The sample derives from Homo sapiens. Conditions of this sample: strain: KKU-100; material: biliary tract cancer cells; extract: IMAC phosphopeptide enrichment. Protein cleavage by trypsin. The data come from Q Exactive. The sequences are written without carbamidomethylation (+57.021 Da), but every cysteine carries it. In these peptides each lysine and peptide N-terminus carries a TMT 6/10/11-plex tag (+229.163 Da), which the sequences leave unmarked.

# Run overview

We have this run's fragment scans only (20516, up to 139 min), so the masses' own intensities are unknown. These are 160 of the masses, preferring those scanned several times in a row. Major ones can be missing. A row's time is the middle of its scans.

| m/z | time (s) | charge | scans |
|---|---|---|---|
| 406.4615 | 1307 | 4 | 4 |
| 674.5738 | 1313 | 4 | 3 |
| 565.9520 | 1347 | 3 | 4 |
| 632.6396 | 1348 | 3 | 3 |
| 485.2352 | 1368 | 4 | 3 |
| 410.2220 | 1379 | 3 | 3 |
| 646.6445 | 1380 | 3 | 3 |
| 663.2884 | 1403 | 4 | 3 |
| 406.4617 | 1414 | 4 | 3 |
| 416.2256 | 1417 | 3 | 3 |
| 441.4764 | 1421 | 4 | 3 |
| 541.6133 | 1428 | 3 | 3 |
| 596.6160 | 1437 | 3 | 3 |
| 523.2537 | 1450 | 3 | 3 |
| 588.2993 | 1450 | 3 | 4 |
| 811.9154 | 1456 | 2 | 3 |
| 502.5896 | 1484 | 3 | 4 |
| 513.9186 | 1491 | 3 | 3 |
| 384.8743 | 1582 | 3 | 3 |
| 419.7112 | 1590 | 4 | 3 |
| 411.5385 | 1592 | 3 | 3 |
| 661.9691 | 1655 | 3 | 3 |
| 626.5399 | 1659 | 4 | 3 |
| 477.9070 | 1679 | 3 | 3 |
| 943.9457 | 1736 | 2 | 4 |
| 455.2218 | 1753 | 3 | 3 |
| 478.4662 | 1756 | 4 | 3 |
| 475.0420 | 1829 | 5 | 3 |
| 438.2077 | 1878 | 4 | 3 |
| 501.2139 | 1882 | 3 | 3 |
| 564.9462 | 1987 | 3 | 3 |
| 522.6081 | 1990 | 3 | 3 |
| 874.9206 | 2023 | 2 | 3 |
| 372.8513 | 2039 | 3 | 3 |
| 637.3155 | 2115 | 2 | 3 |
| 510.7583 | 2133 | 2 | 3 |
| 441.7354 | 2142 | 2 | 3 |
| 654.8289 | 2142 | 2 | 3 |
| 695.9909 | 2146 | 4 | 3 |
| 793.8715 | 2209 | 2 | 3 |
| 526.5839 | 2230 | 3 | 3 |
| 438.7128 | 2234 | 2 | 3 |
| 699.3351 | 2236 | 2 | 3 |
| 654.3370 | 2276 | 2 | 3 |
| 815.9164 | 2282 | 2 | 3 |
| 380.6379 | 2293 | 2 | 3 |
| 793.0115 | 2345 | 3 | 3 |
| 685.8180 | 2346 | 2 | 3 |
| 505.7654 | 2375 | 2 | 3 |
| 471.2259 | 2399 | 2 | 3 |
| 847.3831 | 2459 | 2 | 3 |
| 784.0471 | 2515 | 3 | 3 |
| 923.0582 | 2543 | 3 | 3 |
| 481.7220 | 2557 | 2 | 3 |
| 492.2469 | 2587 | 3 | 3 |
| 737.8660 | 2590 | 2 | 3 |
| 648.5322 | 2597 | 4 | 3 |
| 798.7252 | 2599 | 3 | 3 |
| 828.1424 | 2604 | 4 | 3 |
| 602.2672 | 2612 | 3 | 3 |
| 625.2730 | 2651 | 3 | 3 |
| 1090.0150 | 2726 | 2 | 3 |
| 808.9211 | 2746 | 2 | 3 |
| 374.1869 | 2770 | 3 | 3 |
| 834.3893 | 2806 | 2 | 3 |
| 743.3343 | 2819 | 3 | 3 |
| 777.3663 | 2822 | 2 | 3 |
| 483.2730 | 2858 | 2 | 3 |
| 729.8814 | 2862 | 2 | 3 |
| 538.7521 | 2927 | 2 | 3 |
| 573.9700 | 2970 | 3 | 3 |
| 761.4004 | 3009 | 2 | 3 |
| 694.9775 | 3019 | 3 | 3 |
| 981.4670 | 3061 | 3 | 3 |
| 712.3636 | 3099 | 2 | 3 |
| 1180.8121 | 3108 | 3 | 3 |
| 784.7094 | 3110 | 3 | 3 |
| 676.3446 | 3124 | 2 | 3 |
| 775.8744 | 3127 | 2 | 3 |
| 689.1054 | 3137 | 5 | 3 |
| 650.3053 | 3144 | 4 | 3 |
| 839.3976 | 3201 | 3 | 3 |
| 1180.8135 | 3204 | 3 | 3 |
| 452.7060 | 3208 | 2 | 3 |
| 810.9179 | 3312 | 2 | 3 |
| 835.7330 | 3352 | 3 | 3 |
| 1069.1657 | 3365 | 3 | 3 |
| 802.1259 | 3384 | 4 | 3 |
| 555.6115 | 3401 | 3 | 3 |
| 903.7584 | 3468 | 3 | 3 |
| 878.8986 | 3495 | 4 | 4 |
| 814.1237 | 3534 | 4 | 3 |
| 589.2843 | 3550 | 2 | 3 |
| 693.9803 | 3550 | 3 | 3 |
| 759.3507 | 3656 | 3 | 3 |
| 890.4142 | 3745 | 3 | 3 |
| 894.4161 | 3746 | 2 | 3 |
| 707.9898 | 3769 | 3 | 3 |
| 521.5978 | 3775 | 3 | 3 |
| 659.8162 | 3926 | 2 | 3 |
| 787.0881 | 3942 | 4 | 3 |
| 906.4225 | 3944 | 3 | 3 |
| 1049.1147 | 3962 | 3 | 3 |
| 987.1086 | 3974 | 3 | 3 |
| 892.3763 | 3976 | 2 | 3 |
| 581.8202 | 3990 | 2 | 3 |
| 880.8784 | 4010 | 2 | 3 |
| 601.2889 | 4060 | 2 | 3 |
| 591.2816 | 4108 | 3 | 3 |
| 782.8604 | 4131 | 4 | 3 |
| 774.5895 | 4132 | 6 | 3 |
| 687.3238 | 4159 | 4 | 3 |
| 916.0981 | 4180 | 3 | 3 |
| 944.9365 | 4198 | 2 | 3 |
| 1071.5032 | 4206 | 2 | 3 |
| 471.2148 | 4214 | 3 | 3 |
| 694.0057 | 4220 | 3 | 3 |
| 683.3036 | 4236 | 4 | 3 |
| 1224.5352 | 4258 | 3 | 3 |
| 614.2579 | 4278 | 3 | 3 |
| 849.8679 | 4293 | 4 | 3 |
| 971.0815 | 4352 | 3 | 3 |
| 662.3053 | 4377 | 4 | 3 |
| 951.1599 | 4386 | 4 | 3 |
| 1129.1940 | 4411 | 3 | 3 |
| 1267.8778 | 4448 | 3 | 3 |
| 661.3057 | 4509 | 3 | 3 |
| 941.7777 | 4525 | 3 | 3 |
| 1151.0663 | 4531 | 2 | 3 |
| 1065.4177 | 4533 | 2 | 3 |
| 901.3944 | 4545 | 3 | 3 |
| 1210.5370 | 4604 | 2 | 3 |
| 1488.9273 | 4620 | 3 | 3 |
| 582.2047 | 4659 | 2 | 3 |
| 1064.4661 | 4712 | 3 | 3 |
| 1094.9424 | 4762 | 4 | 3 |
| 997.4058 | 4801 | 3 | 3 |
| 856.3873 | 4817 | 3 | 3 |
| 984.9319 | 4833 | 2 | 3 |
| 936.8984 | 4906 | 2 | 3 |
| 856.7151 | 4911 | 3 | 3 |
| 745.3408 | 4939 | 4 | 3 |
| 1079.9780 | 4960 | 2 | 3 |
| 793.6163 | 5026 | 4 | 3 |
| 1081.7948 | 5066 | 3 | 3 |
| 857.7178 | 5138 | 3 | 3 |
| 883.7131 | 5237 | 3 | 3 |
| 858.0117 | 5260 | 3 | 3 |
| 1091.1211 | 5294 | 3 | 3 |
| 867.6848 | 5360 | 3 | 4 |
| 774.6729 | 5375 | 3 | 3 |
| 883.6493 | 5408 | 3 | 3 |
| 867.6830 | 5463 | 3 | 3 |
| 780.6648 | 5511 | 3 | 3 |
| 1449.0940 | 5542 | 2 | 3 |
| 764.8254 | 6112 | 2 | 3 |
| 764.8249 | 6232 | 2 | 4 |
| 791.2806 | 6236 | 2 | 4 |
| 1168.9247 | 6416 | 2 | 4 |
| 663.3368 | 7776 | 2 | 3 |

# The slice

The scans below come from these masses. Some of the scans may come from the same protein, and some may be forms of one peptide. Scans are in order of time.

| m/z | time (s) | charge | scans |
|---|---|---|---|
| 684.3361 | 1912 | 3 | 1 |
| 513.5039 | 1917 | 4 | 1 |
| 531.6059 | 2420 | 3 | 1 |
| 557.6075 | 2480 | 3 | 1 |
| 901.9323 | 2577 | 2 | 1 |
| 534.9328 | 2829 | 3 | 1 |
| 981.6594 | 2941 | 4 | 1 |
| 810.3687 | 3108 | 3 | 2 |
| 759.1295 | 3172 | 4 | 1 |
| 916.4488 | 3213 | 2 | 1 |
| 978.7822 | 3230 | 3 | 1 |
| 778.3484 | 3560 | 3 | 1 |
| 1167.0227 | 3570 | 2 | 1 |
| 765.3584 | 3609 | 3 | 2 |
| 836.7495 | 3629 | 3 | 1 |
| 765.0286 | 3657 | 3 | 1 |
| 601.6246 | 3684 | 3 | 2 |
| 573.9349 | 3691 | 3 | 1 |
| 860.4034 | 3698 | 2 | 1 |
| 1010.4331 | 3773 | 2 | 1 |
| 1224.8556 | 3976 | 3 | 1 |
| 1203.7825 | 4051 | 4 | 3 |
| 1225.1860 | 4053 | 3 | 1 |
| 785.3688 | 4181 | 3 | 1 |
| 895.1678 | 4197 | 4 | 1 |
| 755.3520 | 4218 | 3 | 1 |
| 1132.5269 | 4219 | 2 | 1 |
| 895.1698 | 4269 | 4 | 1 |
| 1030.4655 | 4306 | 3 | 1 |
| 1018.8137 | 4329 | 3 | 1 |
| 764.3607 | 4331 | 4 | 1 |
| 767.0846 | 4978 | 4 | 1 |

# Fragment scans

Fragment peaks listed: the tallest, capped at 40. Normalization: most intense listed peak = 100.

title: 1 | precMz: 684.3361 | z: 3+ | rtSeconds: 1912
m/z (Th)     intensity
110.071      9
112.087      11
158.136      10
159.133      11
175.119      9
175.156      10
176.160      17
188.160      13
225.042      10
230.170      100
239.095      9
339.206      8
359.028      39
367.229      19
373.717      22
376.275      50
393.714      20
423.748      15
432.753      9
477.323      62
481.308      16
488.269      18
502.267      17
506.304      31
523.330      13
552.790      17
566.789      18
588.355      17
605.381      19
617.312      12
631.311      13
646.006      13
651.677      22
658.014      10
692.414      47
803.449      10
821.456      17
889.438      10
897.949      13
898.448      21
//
Top candidate: HRPGS(ph)GAEEESQTK
Estimated confidence: 99%
Competing matches: -
Identified fragments:
* 110.071 = Imm-H
* 112.087 = Imm-R-NH3
* 230.170 = tag ion
* 339.206 = b4++
* 367.229 = b1
* 373.717 = b5-H3PO4++
* 376.275 = y1
* 477.323 = y2
* 502.267 = b8-H3PO4++
* 506.304 = b2-NH3
* 523.330 = b2
* 566.789 = b9-H3PO4++
* 588.355 = y3-NH3
* 605.381 = y3
* 631.311 = b10-H3PO4++
* 651.677 = precursor-H3PO4+++
* 692.414 = y4
* 803.449 = b6-H3PO4
* 821.456 = y5

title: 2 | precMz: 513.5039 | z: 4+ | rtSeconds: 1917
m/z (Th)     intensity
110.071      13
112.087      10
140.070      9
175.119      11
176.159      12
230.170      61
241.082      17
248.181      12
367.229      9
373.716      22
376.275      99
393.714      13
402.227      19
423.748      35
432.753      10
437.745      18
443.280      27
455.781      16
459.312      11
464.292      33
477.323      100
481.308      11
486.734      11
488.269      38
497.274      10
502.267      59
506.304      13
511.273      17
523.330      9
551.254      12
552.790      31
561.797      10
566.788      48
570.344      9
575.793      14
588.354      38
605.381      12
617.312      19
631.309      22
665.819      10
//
The same neutral mass as scan 1, in a different charge state and at about the same time. The peaks in common include that scan's b1, b2, y1, y2 and y3.
Top candidate: HRPGS(ph)GAEEESQTK
Estimated confidence: 99%
Competing matches: -
Identified fragments:
* 110.071 = Imm-H
* 112.087 = Imm-R-NH3
* 230.170 = tag ion
* 367.229 = b1
* 373.716 = b5-H3PO4++
* 376.275 = y1
* 402.227 = b6-H3PO4++
* 437.745 = b7-H3PO4++
* 459.312 = y2-H2O
* 477.323 = y2
* 486.734 = b7++
* 502.267 = b8-H3PO4++
* 506.304 = b2-NH3
* 523.330 = b2
* 551.254 = b8++
* 566.788 = b9-H3PO4++
* 575.793 = y8++
* 588.354 = y3-NH3
* 605.381 = y3
* 631.309 = b10-H3PO4++

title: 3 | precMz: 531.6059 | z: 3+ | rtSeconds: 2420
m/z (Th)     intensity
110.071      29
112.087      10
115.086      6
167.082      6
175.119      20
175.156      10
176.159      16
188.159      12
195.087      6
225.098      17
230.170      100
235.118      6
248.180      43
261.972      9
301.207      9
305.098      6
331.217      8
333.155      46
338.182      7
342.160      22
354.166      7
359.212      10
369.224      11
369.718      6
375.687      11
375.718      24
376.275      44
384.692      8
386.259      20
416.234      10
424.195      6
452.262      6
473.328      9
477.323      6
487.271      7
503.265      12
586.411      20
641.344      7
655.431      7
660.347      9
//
Top candidate: no reliable match

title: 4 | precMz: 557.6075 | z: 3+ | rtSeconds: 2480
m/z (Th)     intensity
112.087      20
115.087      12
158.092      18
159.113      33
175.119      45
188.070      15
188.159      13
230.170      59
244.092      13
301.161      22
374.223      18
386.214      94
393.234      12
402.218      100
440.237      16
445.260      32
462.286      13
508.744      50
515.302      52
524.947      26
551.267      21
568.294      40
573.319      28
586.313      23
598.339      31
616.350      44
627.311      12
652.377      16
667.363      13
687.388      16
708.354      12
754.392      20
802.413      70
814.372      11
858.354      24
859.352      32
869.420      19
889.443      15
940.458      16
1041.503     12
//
Top candidate: GDLTADSVQRGS(ph)R
Estimated confidence: 98%
Competing matches: -
Identified fragments:
* 112.087 = Imm-R-NH3
* 158.092 = y1-NH3
* 175.119 = y1
* 230.170 = tag ion
* 301.161 = y3-H3PO4
* 374.223 = a2
* 386.214 = y7-H3PO4++
* 402.218 = b2
* 515.302 = b3
* 524.947 = precursor-H3PO4+++
* 586.313 = y11-H3PO4++
* 598.339 = b4-H2O
* 616.350 = b4
* 687.388 = b5
* 802.413 = b6
* 889.443 = b7

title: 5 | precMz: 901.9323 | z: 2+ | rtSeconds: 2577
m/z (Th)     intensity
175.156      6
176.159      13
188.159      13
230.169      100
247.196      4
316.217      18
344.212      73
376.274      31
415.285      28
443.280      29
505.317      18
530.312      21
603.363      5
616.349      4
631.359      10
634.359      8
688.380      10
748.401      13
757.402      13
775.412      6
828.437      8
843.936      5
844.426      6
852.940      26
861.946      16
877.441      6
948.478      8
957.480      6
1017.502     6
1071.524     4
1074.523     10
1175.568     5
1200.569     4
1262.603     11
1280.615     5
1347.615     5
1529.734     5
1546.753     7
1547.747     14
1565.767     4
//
Top candidate: NVSTGS(ph)AENEEK
Estimated confidence: 99%
Competing matches: -
Identified fragments:
* 230.169 = tag ion
* 316.217 = a1
* 344.212 = b1
* 376.274 = y1
* 415.285 = a2
* 443.280 = b2
* 505.317 = y2
* 530.312 = b3
* 603.363 = a4
* 616.349 = y3-H2O
* 631.359 = b4
* 634.359 = y3
* 688.380 = b5
* 748.401 = y4
* 757.402 = b6-H3PO4
* 828.437 = b7-H3PO4
* 852.940 = precursor-H3PO4++
* 877.441 = y5
* 948.478 = y6
* 957.480 = b8-H3PO4
* 1017.502 = y7-H3PO4
* 1071.524 = b9-H3PO4
* 1074.523 = y8-H3PO4
* 1175.568 = y9-H3PO4
* 1200.569 = b10-H3PO4
* 1262.603 = y10-H3PO4

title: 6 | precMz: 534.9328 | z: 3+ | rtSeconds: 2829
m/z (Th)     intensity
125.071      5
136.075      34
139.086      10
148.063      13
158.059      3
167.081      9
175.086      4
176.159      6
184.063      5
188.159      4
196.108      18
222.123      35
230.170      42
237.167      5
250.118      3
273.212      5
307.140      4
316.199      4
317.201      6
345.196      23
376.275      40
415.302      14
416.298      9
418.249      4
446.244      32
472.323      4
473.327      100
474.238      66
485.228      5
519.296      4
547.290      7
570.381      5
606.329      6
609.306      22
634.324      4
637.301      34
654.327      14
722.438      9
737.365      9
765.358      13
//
Top candidate: DEYQTS(ph)PPK
Estimated confidence: 90%
Competing matches: DEYQT(ph)SPPK (10%)
Positional isomers that this scan does not fully resolve.
Identified fragments under the best match:
* 136.075 = Imm-Y
* 230.170 = tag ion
* 237.167 = y2++
* 317.201 = a1
* 345.196 = b1
* 376.275 = y1
* 446.244 = a2
* 473.327 = y2
* 474.238 = b2
* 570.381 = y3
* 609.306 = a3
* 637.301 = b3
* 737.365 = a4
* 765.358 = b4

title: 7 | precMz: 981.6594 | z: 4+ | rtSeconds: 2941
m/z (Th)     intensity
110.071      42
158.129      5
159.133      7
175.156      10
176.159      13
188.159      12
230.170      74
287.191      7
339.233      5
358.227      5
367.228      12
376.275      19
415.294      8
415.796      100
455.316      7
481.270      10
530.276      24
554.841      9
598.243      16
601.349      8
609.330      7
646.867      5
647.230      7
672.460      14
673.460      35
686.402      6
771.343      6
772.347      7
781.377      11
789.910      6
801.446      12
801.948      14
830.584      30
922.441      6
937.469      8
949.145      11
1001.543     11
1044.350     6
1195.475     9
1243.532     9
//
Top candidate: HNQGDS(ph)DDDVEETHPM(ox)DGNDS(ph)DYDPKK
Estimated confidence: 85%
Competing matches: something unlisted (15%)
Identified fragments:
* 110.071 = Imm-H
* 230.170 = tag ion
* 339.233 = a1
* 367.228 = b1
* 376.275 = y1
* 415.796 = y3++
* 455.316 = internal PK
* 481.270 = b2
* 554.841 = y5++
* 598.243 = b9-H3PO4++
* 609.330 = b3
* 646.867 = y7-H3PO4++
* 647.230 = b9++
* 781.377 = b5
* 789.910 = y10-H3PO4++
* 830.584 = y3
* 1195.475 = b9-H3PO4

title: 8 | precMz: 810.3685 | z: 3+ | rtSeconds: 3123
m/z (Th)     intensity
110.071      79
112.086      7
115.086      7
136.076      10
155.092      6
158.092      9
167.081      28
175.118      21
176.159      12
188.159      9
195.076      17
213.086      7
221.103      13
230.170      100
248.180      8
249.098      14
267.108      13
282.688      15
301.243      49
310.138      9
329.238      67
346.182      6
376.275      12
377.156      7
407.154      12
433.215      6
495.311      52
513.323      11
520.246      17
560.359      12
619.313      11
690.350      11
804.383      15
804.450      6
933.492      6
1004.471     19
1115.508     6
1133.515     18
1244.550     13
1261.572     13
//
Top candidate: VPS(ph)PPDEHQEAENAVSSGNR
Estimated confidence: 99%
Competing matches: -
Identified fragments:
* 110.071 = Imm-H
* 112.086 = Imm-R-NH3
* 158.092 = y1-NH3
* 175.118 = y1
* 213.086 = internal PD
* 230.170 = tag ion
* 249.098 = internal EH-H2O
* 267.108 = internal EH
* 301.243 = a1
* 310.138 = internal PPD
* 329.238 = b1
* 346.182 = y3
* 433.215 = y4
* 495.311 = b3-H3PO4
* 520.246 = y5
* 619.313 = y6
* 804.450 = b6-H3PO4
* 933.492 = b7-H3PO4
* 1004.471 = y10
* 1115.508 = y11-H2O
* 1133.515 = y11
* 1244.550 = y12-NH3
* 1261.572 = y12

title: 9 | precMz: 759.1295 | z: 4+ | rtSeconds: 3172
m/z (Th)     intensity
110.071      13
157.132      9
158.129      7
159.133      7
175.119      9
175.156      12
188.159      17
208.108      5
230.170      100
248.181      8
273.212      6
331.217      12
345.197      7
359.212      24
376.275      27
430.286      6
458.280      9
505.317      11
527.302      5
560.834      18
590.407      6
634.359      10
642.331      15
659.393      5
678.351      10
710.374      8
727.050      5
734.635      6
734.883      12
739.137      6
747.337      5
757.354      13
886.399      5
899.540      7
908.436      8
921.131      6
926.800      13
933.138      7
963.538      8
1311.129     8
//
Top candidate: no confident match

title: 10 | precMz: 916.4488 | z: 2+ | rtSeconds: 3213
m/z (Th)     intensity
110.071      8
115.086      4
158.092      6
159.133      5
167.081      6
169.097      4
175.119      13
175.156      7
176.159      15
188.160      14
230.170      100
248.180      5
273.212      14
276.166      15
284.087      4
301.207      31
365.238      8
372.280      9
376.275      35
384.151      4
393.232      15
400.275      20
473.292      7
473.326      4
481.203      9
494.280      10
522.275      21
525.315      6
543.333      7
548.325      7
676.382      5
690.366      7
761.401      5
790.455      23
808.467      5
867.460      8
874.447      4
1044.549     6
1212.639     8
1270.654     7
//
Top candidate: YEPAAVS(ph)EQGDK
Estimated confidence: 99%
Competing matches: -
Identified fragments:
* 230.170 = tag ion
* 365.238 = a1
* 376.275 = y1
* 393.232 = b1
* 473.292 = y2-H2O
* 494.280 = a2
* 522.275 = b2
* 548.325 = y3
* 676.382 = y4
* 690.366 = b4
* 761.401 = b5
* 867.460 = precursor-H3PO4++
* 874.447 = y6-H3PO4
* 1044.549 = y8-H3PO4
* 1212.639 = y10-H3PO4

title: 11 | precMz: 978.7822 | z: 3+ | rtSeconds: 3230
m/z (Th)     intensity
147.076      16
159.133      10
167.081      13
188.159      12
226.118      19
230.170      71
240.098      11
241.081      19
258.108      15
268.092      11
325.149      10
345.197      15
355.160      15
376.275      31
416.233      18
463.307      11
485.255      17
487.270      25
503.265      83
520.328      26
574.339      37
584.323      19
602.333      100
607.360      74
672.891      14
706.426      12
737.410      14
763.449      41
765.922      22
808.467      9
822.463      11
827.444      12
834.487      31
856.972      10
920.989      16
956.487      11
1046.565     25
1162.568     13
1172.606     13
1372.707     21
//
Top candidate: DASVPQES(ph)QGASPTGS(ph)PDAGVSGSK
Estimated confidence: 45%
Competing matches: DASVPQESQGAS(ph)PTGS(ph)PDAGVSGSK (40%); DASVPQES(ph)QGAS(ph)PTGSPDAGVSGSK (5%)
Positional isomers that this scan does not fully resolve.
Identified fragments under the best match:
* 226.118 = internal PQ
* 230.170 = tag ion
* 240.098 = internal QE-H2O
* 258.108 = internal QE
* 345.197 = b1
* 355.160 = internal PQE
* 376.275 = y1
* 416.233 = b2
* 463.307 = y2
* 485.255 = b3-H2O
* 503.265 = b3
* 520.328 = y3
* 574.339 = a4
* 584.323 = b4-H2O
* 602.333 = b4
* 607.360 = y4
* 706.426 = y5
* 763.449 = y6
* 827.444 = b6
* 834.487 = y7
* 956.487 = b7
* 1046.565 = y9
* 1172.606 = y11-H3PO4

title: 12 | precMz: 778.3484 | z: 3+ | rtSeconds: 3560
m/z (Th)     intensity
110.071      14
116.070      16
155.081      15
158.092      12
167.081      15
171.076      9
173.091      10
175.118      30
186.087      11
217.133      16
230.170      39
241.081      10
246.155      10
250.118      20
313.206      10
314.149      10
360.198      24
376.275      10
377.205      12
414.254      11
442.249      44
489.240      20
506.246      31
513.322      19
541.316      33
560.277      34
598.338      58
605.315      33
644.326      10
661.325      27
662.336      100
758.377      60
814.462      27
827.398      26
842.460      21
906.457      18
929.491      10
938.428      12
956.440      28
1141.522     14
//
Top candidate: M(ox)EVGPFSTGQES(ph)PTAENAR
Estimated confidence: 99%
Competing matches: -
Identified fragments:
* 155.081 = internal GP
* 158.092 = y1-NH3
* 173.091 = internal TA
* 175.118 = y1
* 186.087 = internal GQ
* 230.170 = tag ion
* 246.155 = y2
* 360.198 = y3
* 377.205 = b1
* 442.249 = b2-CH4SO
* 489.240 = y4
* 506.246 = b2
* 541.316 = b3-CH4SO
* 560.277 = y5
* 598.338 = b4-CH4SO
* 605.315 = b3
* 644.326 = b4-H2O
* 661.325 = y6
* 662.336 = b4
* 758.377 = y7
* 827.398 = y8-H3PO4
* 842.460 = b6-CH4SO
* 906.457 = b6
* 929.491 = b7-CH4SO
* 956.440 = y9-H3PO4
* 1141.522 = y11-H3PO4

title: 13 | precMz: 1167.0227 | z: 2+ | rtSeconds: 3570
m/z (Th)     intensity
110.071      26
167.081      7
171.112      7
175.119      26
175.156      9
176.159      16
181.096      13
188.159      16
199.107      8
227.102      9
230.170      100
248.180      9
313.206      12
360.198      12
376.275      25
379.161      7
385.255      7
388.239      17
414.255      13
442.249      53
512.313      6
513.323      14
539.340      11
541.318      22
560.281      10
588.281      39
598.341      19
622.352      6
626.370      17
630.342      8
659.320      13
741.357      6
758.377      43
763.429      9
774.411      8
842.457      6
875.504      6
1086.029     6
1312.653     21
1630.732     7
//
Same neutral mass as scan 12, at another charge and at about the same time. The peaks in common include scan 12's y1, y3, y5 and y7.
Top candidate: M(ox)EVGPFSTGQES(ph)PTAENAR
Estimated confidence: 65%
Competing matches: M(ox)EVGPFS(ph)TGQESPTAENAR (15%); M(ox)EVGPFST(ph)GQESPTAENAR (10%)
Positional isomers that this scan does not fully resolve.
Identified fragments under the best match:
* 175.119 = y1
* 230.170 = tag ion
* 360.198 = y3
* 442.249 = b2-CH4SO
* 541.318 = b3-CH4SO
* 560.281 = y5
* 598.341 = b4-CH4SO
* 741.357 = y7-NH3
* 758.377 = y7
* 842.457 = b6-CH4SO
* 1630.732 = y16-H3PO4

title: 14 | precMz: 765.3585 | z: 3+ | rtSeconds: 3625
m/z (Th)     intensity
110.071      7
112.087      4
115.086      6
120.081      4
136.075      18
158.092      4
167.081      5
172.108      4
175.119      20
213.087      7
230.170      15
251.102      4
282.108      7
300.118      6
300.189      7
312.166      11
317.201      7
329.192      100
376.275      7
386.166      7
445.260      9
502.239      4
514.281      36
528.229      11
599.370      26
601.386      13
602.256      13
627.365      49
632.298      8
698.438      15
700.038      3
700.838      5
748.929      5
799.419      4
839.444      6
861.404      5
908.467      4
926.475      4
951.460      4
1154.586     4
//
Top candidate: SPPSSSEIFT(ph)PAHEENVR with an M+1 precursor
Estimated confidence: 30%
Competing matches: SPPSSS(ph)EIFTPAHEENVR with an M+1 precursor (10%); SPPSS(ph)SEIFTPAHEENVR with an M+1 precursor (5%); SPPS(ph)SSEIFTPAHEENVR with an M+1 precursor (5%); something unlisted (50%)
Positional isomers that this scan does not fully resolve.
Identified fragments under the best match:
* 110.071 = Imm-H
* 112.087 = Imm-R-NH3
* 120.081 = Imm-F
* 158.092 = y1-NH3
* 175.119 = y1
* 230.170 = tag ion
* 317.201 = b1
* 951.460 = y8

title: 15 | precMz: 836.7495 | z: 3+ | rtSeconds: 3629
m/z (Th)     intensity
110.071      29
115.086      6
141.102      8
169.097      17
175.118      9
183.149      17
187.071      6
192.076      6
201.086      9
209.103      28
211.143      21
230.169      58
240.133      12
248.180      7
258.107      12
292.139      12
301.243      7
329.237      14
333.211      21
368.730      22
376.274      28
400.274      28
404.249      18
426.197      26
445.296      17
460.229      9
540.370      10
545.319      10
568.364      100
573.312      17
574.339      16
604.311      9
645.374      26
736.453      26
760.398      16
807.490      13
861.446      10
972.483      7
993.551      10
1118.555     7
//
Top candidate: VAPAPAAADAEVEQTDAES(ph)K
Estimated confidence: 99%
Competing matches: -
Identified fragments:
* 141.102 = internal AP-CO
* 169.097 = internal AP
* 187.071 = internal AD
* 201.086 = internal AE
* 230.169 = tag ion
* 240.133 = internal APA
* 258.107 = internal EQ
* 301.243 = a1
* 329.237 = b1
* 376.274 = y1
* 400.274 = b2
* 426.197 = internal PAAAD
* 445.296 = y2-H3PO4
* 540.370 = a4
* 568.364 = b4
* 574.339 = y3-H3PO4
* 645.374 = y4-H3PO4
* 736.453 = b6
* 760.398 = y5-H3PO4
* 807.490 = b7
* 861.446 = y6-H3PO4
* 993.551 = b9
* 1118.555 = y8-H3PO4

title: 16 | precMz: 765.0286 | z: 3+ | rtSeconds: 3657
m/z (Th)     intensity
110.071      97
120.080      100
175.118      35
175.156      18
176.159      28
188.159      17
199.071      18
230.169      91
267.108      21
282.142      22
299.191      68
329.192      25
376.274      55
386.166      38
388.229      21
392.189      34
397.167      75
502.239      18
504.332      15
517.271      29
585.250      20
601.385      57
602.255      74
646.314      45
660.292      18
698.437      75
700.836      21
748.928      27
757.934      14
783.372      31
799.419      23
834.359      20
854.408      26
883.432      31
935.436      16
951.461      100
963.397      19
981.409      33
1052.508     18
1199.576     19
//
Top candidate: S(ph)PPSSSEIFTPAHEENVR
Estimated confidence: 99%
Competing matches: -
Identified fragments:
* 110.071 = Imm-H
* 120.080 = Imm-F
* 175.118 = y1
* 230.169 = tag ion
* 267.108 = internal HE
* 282.142 = internal PPS
* 388.229 = y3
* 392.189 = y6++
* 397.167 = b1
* 517.271 = y4
* 585.250 = internal PPSSSE
* 646.314 = y5
* 660.292 = b4-H2O
* 783.372 = y6
* 834.359 = b6-H2O
* 854.408 = y7
* 883.432 = b7-H3PO4
* 951.461 = y8
* 963.397 = b7-H2O
* 981.409 = b7
* 1052.508 = y9
* 1199.576 = y10

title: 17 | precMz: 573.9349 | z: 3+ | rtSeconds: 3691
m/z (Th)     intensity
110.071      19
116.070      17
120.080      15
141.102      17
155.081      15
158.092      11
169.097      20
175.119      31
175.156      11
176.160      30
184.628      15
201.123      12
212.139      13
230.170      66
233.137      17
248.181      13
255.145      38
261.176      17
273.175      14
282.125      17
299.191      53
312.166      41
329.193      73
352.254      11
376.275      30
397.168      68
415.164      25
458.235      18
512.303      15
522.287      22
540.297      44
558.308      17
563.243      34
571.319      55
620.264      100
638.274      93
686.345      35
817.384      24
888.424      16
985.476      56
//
Top candidate: S(ph)PSGPPAMDLEGPR
Estimated confidence: 99%
Competing matches: -
Identified fragments:
* 141.102 = internal PA-CO
* 155.081 = internal GP
* 158.092 = y1-NH3
* 169.097 = internal PA
* 175.119 = y1
* 230.170 = tag ion
* 255.145 = y2-NH3
* 312.166 = y3-NH3
* 329.193 = y3
* 397.168 = b1
* 415.164 = internal PAMD
* 458.235 = y4
* 540.297 = b4-H3PO4
* 563.243 = b3-H2O
* 571.319 = y5
* 620.264 = b4-H2O
* 638.274 = b4
* 686.345 = y6
* 817.384 = y7
* 888.424 = y8
* 985.476 = y9

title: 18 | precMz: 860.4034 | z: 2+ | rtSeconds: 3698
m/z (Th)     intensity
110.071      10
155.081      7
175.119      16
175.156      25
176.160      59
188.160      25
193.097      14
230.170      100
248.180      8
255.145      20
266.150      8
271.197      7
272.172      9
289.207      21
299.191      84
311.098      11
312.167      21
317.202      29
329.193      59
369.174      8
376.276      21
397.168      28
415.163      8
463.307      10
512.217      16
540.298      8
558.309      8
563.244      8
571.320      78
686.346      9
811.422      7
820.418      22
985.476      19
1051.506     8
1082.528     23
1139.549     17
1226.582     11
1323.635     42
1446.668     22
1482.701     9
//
The same neutral mass as scan 17, in a different charge state and at about the same time. Shared peaks include that scan's b1, y1, y3, y5, y6 and y9.
Top candidate: S(ph)PSGPPAMDLEGPR
Estimated confidence: 99%
Competing matches: -
Identified fragments:
* 155.081 = internal GP
* 175.119 = y1
* 230.170 = tag ion
* 255.145 = y2-NH3
* 266.150 = internal PPA
* 272.172 = y2
* 312.167 = y3-NH3
* 329.193 = y3
* 369.174 = a1
* 397.168 = b1
* 415.163 = internal PAMD
* 512.217 = internal PPAMD
* 540.298 = b4-H3PO4
* 563.244 = b3-H2O
* 571.320 = y5
* 686.346 = y6
* 985.476 = y9
* 1051.506 = b9-H3PO4
* 1082.528 = y10
* 1139.549 = y11
* 1226.582 = y12
* 1323.635 = y13

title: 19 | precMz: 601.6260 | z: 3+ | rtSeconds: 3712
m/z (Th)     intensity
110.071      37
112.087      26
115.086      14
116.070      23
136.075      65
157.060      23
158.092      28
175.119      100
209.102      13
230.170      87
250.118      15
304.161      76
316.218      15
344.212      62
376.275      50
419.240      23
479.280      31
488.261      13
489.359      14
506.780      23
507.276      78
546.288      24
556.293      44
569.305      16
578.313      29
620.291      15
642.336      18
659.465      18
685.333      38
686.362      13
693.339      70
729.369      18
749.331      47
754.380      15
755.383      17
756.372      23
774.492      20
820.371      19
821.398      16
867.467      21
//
Top candidate: NYADQIS(ph)RLEER
Estimated confidence: 99%
Competing matches: -
Identified fragments:
* 112.087 = Imm-R-NH3
* 136.075 = Imm-Y
* 158.092 = y1-NH3
* 175.119 = y1
* 230.170 = tag ion
* 304.161 = y2
* 316.218 = a1
* 344.212 = b1
* 479.280 = a2
* 506.780 = y8-H3PO4++
* 507.276 = b2
* 546.288 = y4
* 578.313 = b3
* 620.291 = b8-H2O++
* 693.339 = b4
* 821.398 = b5

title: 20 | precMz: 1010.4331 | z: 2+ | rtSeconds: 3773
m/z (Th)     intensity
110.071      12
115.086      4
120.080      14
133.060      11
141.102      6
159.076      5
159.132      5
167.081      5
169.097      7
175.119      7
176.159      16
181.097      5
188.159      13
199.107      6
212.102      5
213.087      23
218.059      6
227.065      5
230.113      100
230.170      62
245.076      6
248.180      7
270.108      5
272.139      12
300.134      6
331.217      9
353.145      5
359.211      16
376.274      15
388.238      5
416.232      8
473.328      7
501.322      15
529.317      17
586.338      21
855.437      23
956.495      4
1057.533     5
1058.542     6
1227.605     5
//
Top candidate: EGLGPGDTTSTFCGT(ph)PN
Estimated confidence: 50%
Competing matches: EGLGPGDTTS(ph)TFCGTPN (25%); EGLGPGDTTST(ph)FCGTPN (20%)
Positional isomers that this scan does not fully resolve.
Identified fragments under the best match:
* 120.080 = Imm-F
* 133.060 = y1
* 212.102 = y2-H2O
* 213.087 = y2-NH3
* 218.059 = internal CG
* 230.113 = y2
* 230.170 = tag ion
* 270.108 = internal PGD
* 331.217 = a1
* 359.211 = b1
* 388.238 = a2
* 416.232 = b2
* 501.322 = a3
* 529.317 = b3
* 586.338 = b4
* 855.437 = b7
* 1057.533 = b9
* 1058.542 = b9 13C
* 1227.605 = b11-H2O

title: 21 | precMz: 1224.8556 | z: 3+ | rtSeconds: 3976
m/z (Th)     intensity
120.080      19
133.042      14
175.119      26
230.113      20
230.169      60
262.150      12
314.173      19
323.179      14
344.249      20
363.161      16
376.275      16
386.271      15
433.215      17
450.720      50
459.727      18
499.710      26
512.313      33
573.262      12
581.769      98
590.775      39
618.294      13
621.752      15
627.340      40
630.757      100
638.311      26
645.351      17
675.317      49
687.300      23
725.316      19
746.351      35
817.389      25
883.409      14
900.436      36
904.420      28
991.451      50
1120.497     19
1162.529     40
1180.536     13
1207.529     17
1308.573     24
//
Top candidate: RGS(ph)DASDFDLLETQSACSDTSESSAAGGQGNSR
Estimated confidence: 95%
Competing matches: -
Identified fragments:
* 120.080 = Imm-F
* 133.042 = Imm-C(cam)
* 175.119 = y1
* 230.113 = internal TQ
* 230.169 = tag ion
* 262.150 = y2
* 314.173 = b4-H3PO4++
* 363.161 = b4++
* 386.271 = b1
* 433.215 = y4
* 450.720 = b7-H3PO4++
* 499.710 = b7++
* 512.313 = b3-H3PO4
* 581.769 = b9-H3PO4++
* 618.294 = y6
* 621.752 = b9-H2O++
* 627.340 = b4-H3PO4
* 630.757 = b9++
* 638.311 = b10-H3PO4++
* 675.317 = y7
* 687.300 = b10++
* 725.316 = b4
* 746.351 = y8
* 817.389 = y9
* 900.436 = b7-H3PO4
* 904.420 = y10
* 991.451 = y11
* 1120.497 = y12
* 1162.529 = b9-H3PO4
* 1207.529 = y13
* 1308.573 = y14

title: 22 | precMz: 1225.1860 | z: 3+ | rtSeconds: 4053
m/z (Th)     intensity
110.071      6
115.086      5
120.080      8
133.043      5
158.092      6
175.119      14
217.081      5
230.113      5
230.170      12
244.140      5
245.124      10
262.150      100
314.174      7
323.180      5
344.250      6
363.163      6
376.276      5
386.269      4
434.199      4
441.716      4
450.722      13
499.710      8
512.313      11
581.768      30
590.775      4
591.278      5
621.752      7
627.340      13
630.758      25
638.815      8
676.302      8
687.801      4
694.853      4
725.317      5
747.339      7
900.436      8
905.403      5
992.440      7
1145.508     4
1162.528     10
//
Top candidate: RGS(ph)DASDFDLLETQSACSDTSESSAAGGQGNSR with an M+1 precursor
Estimated confidence: 90%
Competing matches: -
Identified fragments:
* 120.080 = Imm-F
* 133.043 = Imm-C(cam)
* 158.092 = y1-NH3
* 175.119 = y1
* 217.081 = internal DT
* 230.113 = internal TQ
* 230.170 = tag ion
* 244.140 = y2-H2O
* 245.124 = y2-NH3
* 262.150 = y2
* 314.174 = b4-H3PO4++
* 363.163 = b4++
* 386.269 = b1
* 450.722 = b7-H3PO4++
* 499.710 = b7++
* 512.313 = b3-H3PO4
* 581.768 = b9-H3PO4++
* 621.752 = b9-H2O++
* 627.340 = b4-H3PO4
* 630.758 = b9++
* 694.853 = b11-H3PO4++
* 725.317 = b4
* 900.436 = b7-H3PO4
* 1162.528 = b9-H3PO4

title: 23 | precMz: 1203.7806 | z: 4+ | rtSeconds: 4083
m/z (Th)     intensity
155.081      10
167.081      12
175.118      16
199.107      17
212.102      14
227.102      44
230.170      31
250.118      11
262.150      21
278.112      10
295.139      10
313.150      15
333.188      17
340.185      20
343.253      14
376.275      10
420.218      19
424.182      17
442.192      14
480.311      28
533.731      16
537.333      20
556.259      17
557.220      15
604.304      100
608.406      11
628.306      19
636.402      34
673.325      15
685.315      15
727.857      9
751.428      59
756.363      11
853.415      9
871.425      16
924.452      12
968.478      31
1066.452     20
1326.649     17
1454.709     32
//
Top candidate: none found

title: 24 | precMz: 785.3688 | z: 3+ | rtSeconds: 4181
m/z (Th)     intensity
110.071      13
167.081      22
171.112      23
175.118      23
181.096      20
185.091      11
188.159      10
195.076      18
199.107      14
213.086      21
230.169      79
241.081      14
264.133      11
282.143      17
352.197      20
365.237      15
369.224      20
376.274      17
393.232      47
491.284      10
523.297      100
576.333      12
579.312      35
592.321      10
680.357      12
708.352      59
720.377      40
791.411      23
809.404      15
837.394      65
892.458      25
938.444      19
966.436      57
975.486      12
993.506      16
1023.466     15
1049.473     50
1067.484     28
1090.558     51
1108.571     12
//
Top candidate: YWEEETVPTTAGAS(ph)PGPPR
Estimated confidence: 99%
Competing matches: -
Identified fragments:
* 171.112 = internal PT-CO
* 175.118 = y1
* 181.096 = internal PT-H2O
* 199.107 = internal PT
* 230.169 = tag ion
* 352.197 = y3-NH3
* 365.237 = a1
* 369.224 = y3
* 393.232 = b1
* 523.297 = y5
* 579.312 = b2
* 592.321 = y6-H3PO4
* 680.357 = a3
* 708.352 = b3
* 720.377 = y8-H3PO4
* 791.411 = y9-H3PO4
* 809.404 = a4
* 837.394 = b4
* 892.458 = y10-H3PO4
* 938.444 = a5
* 966.436 = b5
* 993.506 = y11-H3PO4
* 1049.473 = b6-H2O
* 1067.484 = b6
* 1090.558 = y12-H3PO4

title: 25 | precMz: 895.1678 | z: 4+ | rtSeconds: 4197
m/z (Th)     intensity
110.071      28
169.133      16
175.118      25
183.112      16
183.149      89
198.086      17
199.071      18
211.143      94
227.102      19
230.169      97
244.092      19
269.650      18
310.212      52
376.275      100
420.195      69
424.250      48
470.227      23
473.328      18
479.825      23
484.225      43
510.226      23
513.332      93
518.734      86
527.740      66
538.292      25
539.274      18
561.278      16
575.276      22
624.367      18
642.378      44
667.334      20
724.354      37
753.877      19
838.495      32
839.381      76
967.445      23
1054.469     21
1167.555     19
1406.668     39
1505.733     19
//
Top candidate: GHNEGN(deam)QS(ph)LIS(ph)AEPIVVSSDEEGPVEHK
Estimated confidence: 90%
Competing matches: -
Identified fragments:
* 110.071 = Imm-H
* 183.149 = internal PI-CO
* 211.143 = internal PI
* 227.102 = internal EP
* 230.169 = tag ion
* 244.092 = internal NE
* 269.650 = b3++
* 310.212 = internal PIV
* 376.275 = y1
* 420.195 = b6++
* 424.250 = b2
* 484.225 = b7++
* 513.332 = y2
* 518.734 = b8-H3PO4++
* 538.292 = b3
* 575.276 = b9-H3PO4++
* 624.367 = y3-H2O
* 642.378 = y3
* 667.334 = b4
* 724.354 = b5
* 838.495 = y5
* 839.381 = b6
* 967.445 = b7

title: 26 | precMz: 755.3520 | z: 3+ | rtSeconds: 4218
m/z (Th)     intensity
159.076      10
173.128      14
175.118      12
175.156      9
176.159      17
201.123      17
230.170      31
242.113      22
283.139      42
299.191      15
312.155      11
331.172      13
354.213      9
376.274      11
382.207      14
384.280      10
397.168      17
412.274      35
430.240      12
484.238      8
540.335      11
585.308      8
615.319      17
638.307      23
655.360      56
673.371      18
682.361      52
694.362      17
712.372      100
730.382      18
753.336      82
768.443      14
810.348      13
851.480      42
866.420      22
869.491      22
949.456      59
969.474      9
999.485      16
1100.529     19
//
Top candidate: S(ph)IQDLTVTGTEPGQVSS(ph)R
Estimated confidence: 65%
Competing matches: S(ph)IQDLTVTGTEPGQVS(ph)SR (35%)
Positional isomers that this scan does not fully resolve.
Identified fragments under the best match:
* 159.076 = internal TG
* 173.128 = internal TV-CO
* 175.118 = y1
* 201.123 = internal TV
* 230.170 = tag ion
* 283.139 = internal PGQ
* 331.172 = y3-H3PO4
* 382.207 = internal PGQV
* 397.168 = b1
* 412.274 = b2-H3PO4
* 430.240 = y4-H3PO4
* 540.335 = b3-H3PO4
* 615.319 = y6-H3PO4
* 638.307 = b3
* 655.360 = b4-H3PO4
* 712.372 = y7-H3PO4
* 753.336 = b4
* 768.443 = b5-H3PO4
* 810.348 = y7
* 866.420 = b5
* 869.491 = b6-H3PO4
* 949.456 = b6-H2O
* 999.485 = y10-H3PO4
* 1100.529 = y11-H3PO4

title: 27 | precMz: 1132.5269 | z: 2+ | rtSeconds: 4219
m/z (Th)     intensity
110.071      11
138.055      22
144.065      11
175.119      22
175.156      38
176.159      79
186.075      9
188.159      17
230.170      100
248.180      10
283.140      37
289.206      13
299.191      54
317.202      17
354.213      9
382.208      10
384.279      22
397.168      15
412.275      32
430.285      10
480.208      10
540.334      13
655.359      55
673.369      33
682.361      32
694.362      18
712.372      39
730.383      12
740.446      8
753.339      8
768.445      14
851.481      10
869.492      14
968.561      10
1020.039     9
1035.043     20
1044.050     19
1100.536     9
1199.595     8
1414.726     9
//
Top candidate: S(ph)IQDLTVTGTEPGQVSS(ph)R
Estimated confidence: 55%
Competing matches: S(ph)IQDLTVTGTEPGQVS(ph)SR (35%); S(ph)IQDLTVTGT(ph)EPGQVSSR (5%)
Positional isomers that this scan does not fully resolve.
Identified fragments under the best match:
* 175.119 = y1
* 230.170 = tag ion
* 283.140 = internal PGQ
* 382.208 = internal PGQV
* 397.168 = b1
* 412.275 = b2-H3PO4
* 540.334 = b3-H3PO4
* 655.359 = b4-H3PO4
* 712.372 = y7-H3PO4
* 753.339 = b4
* 768.445 = b5-H3PO4
* 869.492 = b6-H3PO4
* 968.561 = b7-H3PO4
* 1100.536 = y11-H3PO4
* 1199.595 = y12-H3PO4

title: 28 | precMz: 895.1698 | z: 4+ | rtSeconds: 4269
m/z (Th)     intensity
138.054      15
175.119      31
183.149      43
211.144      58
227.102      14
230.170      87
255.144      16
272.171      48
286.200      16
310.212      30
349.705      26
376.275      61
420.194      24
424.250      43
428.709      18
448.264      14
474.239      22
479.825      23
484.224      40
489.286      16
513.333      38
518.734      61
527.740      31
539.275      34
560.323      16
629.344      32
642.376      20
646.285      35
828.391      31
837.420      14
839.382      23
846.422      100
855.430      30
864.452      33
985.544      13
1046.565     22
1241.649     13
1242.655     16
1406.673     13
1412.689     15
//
The same precursor as scan 25. A modification may sit on another residue here, which would move the fragments between the two sites. The peaks in common include scan 25's b2, b6, b6++, b7++, y1, y2 and y3.
Top candidate: GHN(deam)EGNQS(ph)LIS(ph)AEPIVVSSDEEGPVEHK
Estimated confidence: 85%
Competing matches: something unlisted (15%)
Identified fragments:
* 230.170 = tag ion
* 310.212 = internal PIV
* 376.275 = y1
* 420.194 = b6++
* 424.250 = b2
* 448.264 = y6++
* 484.224 = b7++
* 513.333 = y2
* 518.734 = b8-H3PO4++
* 539.275 = b3
* 642.376 = y3
* 839.382 = b6
* 1406.673 = y24-H3PO4++

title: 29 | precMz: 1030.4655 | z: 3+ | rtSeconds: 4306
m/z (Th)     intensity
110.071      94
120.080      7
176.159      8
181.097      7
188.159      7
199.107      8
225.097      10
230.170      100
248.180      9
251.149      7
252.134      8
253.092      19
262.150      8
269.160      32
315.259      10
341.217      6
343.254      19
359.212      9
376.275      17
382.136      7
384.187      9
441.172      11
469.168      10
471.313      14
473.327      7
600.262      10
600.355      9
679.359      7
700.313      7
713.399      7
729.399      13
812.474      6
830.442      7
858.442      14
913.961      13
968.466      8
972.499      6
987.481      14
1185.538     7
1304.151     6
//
Top candidate: LQEEEEES(ph)NTS(ph)KVPTAVSEDHL
Estimated confidence: 35%
Competing matches: LQEEEEES(ph)NT(ph)SKVPTAVSEDHL (25%); LQEEEEESNT(ph)S(ph)KVPTAVSEDHL (15%); LQEEEEES(ph)NTSKVPT(ph)AVSEDHL (5%); something unlisted (20%)
Positional isomers that this scan does not fully resolve.
Identified fragments under the best match:
* 110.071 = Imm-H
* 181.097 = internal PT-H2O
* 199.107 = internal PT
* 225.097 = internal DH-CO
* 230.170 = tag ion
* 251.149 = y2-H2O
* 253.092 = internal DH
* 269.160 = y2
* 315.259 = a1
* 343.254 = b1
* 382.136 = internal EDH
* 384.187 = y3
* 469.168 = internal SEDH
* 471.313 = b2
* 600.262 = y5
* 600.355 = b3
* 729.399 = b4
* 830.442 = a5
* 858.442 = b5
* 968.466 = y9
* 987.481 = b6
* 1185.538 = b8-H3PO4

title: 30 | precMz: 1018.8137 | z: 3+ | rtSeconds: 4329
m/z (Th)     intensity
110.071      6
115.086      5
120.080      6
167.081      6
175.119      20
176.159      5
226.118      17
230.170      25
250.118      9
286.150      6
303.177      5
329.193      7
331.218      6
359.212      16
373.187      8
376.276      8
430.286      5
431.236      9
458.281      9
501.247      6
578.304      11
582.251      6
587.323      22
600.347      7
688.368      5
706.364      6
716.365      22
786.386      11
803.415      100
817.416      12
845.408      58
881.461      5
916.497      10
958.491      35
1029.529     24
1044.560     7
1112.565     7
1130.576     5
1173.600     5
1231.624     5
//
Top candidate: EVEEELATSGGQS(ph)PTGEQIPQFQQR
Estimated confidence: 65%
Competing matches: EVEEELATSGGQSPT(ph)GEQIPQFQQR (15%); EVEEELATS(ph)GGQSPTGEQIPQFQQR (15%)
Positional isomers that this scan does not fully resolve.
Identified fragments under the best match:
* 120.080 = Imm-F
* 175.119 = y1
* 226.118 = internal PQ
* 230.170 = tag ion
* 286.150 = y2-NH3
* 303.177 = y2
* 331.218 = a1
* 359.212 = b1
* 373.187 = internal PQF
* 430.286 = a2
* 431.236 = y3
* 458.281 = b2
* 501.247 = internal PQFQ
* 578.304 = y4
* 587.323 = b3
* 688.368 = a4
* 706.364 = y5
* 716.365 = b4
* 786.386 = y6-NH3
* 803.415 = y6
* 817.416 = a5
* 845.408 = b5
* 916.497 = y7
* 958.491 = b6
* 1029.529 = b7
* 1044.560 = y8
* 1112.565 = b8-H2O
* 1130.576 = b8
* 1173.600 = y9

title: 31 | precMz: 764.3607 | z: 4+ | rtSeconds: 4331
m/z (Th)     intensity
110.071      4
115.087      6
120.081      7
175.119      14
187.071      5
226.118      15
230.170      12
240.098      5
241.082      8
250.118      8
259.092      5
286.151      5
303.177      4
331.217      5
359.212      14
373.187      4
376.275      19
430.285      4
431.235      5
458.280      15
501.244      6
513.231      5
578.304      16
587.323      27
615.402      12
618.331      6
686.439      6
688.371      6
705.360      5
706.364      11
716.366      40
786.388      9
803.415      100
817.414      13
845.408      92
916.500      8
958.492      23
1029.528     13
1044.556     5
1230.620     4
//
Top candidate: EVEEELATSGGQS(ph)PTGEQIPQFQQR
Estimated confidence: 65%
Competing matches: EVEEELATS(ph)GGQSPTGEQIPQFQQR (15%); EVEEELATSGGQSPT(ph)GEQIPQFQQR (10%); EVEEELAT(ph)SGGQSPTGEQIPQFQQR (5%)
Positional isomers that this scan does not fully resolve.
Identified fragments under the best match:
* 120.081 = Imm-F
* 175.119 = y1
* 187.071 = internal GE
* 226.118 = internal PQ
* 230.170 = tag ion
* 241.082 = internal EE-H2O
* 259.092 = internal EE
* 286.151 = y2-NH3
* 303.177 = y2
* 331.217 = a1
* 359.212 = b1
* 373.187 = internal PQF
* 430.285 = a2
* 431.235 = y3
* 458.280 = b2
* 501.244 = internal PQFQ
* 513.231 = internal PTGEQ
* 578.304 = y4
* 587.323 = b3
* 688.371 = a4
* 706.364 = y5
* 716.366 = b4
* 786.388 = y6-NH3
* 803.415 = y6
* 817.414 = a5
* 845.408 = b5
* 916.500 = y7
* 958.492 = b6
* 1029.528 = b7
* 1044.556 = y8
* 1230.620 = y10

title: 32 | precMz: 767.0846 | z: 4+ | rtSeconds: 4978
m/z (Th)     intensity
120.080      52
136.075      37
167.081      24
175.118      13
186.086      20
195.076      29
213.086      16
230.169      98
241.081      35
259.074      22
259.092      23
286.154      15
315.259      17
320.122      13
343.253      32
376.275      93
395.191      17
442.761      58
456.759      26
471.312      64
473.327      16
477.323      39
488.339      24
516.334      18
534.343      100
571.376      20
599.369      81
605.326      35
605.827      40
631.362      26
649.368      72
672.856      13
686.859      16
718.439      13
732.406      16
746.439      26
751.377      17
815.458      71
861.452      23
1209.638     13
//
Top candidate: LQQFS(ph)PLS(ph)DYEGQEEEM(ox)N(deam)GTK
Estimated confidence: 85%
Competing matches: something unlisted (15%)
Identified fragments:
* 120.080 = Imm-F
* 136.075 = Imm-Y
* 186.086 = internal GQ
* 230.169 = tag ion
* 241.081 = internal EE-H2O
* 259.092 = internal EE
* 315.259 = a1
* 343.253 = b1
* 376.275 = y1
* 471.312 = b2
* 477.323 = y2
* 516.334 = y3-H2O
* 534.343 = y3
* 571.376 = a3
* 599.369 = b3
* 631.362 = y4-H2O
* 649.368 = y4
* 718.439 = a4
* 732.406 = y5-CH4SO
* 746.439 = b4
* 815.458 = b5-H3PO4
* 861.452 = y6-CH4SO

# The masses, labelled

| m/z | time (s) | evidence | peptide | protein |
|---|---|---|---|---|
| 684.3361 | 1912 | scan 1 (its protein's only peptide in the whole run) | HRPGS(ph)GAEEESQTK | CAMLG (rests on one peptide) |
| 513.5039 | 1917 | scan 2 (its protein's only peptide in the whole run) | HRPGS(ph)GAEEESQTK | CAMLG (rests on one peptide) |
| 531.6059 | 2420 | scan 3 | unassigned | - |
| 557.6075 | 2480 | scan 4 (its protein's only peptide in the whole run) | GDLTADSVQRGS(ph)R | CAMLG (rests on one peptide) |
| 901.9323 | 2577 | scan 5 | NVSTGS(ph)AENEEK | SPAG9 |
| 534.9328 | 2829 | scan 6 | DEYQTS(ph)PPK (site uncertain) | MACF1 |
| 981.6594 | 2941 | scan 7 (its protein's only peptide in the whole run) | HNQGDS(ph)DDDVEETHPM(ox)DGNDS(ph)DYDPKK | RCOR3 (rests on one peptide) |
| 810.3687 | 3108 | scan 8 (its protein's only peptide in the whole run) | VPS(ph)PPDEHQEAENAVSSGNR | NUSAP1 (rests on one peptide) |
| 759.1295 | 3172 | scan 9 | unassigned | - |
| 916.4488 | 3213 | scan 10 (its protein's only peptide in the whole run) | YEPAAVS(ph)EQGDK | ATP1A1 (rests on one peptide) |
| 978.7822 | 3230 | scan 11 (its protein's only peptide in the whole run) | DASVPQES(ph)QGASPTGS(ph)PDAGVSGSK (site uncertain) | MAGEB6 (rests on one peptide) |
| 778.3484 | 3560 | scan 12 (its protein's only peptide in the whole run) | M(ox)EVGPFSTGQES(ph)PTAENAR | LAS1L (rests on one peptide) |
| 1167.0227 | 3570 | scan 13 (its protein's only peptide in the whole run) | M(ox)EVGPFSTGQES(ph)PTAENAR (site uncertain) | LAS1L (rests on one peptide) |
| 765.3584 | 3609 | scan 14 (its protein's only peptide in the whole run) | SPPSSSEIFT(ph)PAHEENVR with an M+1 precursor (only a guess) | MCRIP1, if the peptide is right (rests on one peptide) |
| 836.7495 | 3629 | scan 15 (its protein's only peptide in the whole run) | VAPAPAAADAEVEQTDAES(ph)K | AKAP8 (rests on one peptide) |
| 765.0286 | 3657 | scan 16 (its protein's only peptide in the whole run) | S(ph)PPSSSEIFTPAHEENVR | MCRIP1 (rests on one peptide) |
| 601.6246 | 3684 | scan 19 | NYADQIS(ph)RLEER | SPAG9 (or a close relative) |
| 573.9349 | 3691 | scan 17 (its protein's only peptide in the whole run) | S(ph)PSGPPAMDLEGPR | APBA3 (rests on one peptide) |
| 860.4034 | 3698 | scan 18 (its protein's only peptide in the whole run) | S(ph)PSGPPAMDLEGPR | APBA3 (rests on one peptide) |
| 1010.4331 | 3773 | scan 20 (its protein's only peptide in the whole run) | EGLGPGDTTSTFCGT(ph)PN (site uncertain) | PRKCZ (rests on one peptide) |
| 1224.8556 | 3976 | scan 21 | RGS(ph)DASDFDLLETQSACSDTSESSAAGGQGNSR | MACF1 |
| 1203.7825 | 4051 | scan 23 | unassigned | - |
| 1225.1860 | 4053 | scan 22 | RGS(ph)DASDFDLLETQSACSDTSESSAAGGQGNSR with an M+1 precursor | MACF1 |
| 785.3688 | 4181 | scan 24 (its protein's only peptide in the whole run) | YWEEETVPTTAGAS(ph)PGPPR | WDR46 (rests on one peptide) |
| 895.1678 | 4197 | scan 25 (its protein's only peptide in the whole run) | GHNEGN(deam)QS(ph)LIS(ph)AEPIVVSSDEEGPVEHK | SENP7 (rests on one peptide) |
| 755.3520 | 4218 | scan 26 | S(ph)IQDLTVTGTEPGQVSS(ph)R (site uncertain) | MAP3K7 |
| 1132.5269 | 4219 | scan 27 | S(ph)IQDLTVTGTEPGQVSS(ph)R (site uncertain) | MAP3K7 |
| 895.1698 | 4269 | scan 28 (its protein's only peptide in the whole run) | GHN(deam)EGNQS(ph)LIS(ph)AEPIVVSSDEEGPVEHK | SENP7 (rests on one peptide) |
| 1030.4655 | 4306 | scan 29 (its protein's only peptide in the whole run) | LQEEEEES(ph)NTS(ph)KVPTAVSEDHL (only a guess) | FLVCR2, if the peptide is right (rests on one peptide) |
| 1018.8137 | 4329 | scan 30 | EVEEELATSGGQS(ph)PTGEQIPQFQQR (site uncertain) | MACF1 |
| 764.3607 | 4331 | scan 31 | EVEEELATSGGQS(ph)PTGEQIPQFQQR (site uncertain) | MACF1 |
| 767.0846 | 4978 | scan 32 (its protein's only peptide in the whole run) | LQQFS(ph)PLS(ph)DYEGQEEEM(ox)N(deam)GTK | TASOR (rests on one peptide) |

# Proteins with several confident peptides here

- Scans 1, 2 and 4: 2 peptides of Guided entry of tail-anchored proteins factor CAMLG (CAMLG, P49069). These scans cover residues 51-64 and 137-149 of its 296 residues.
- Scans 5 and 19: 2 peptides of C-Jun-amino-terminal kinase-interacting protein 4 (SPAG9, O60271). These scans cover residues 137-148 and 327-338 of its 1321 residues. 1 of the peptides could also come from a close relative.
- Scans 6, 21, 22, 30 and 31: 3 peptides of Microtubule-actin cross-linking factor 1, isoforms 1/2/3/4/5 (MACF1, Q9UPN3). These scans cover residues 2001-2009, 5580-5604 and 7328-7360 of its 7388 residues.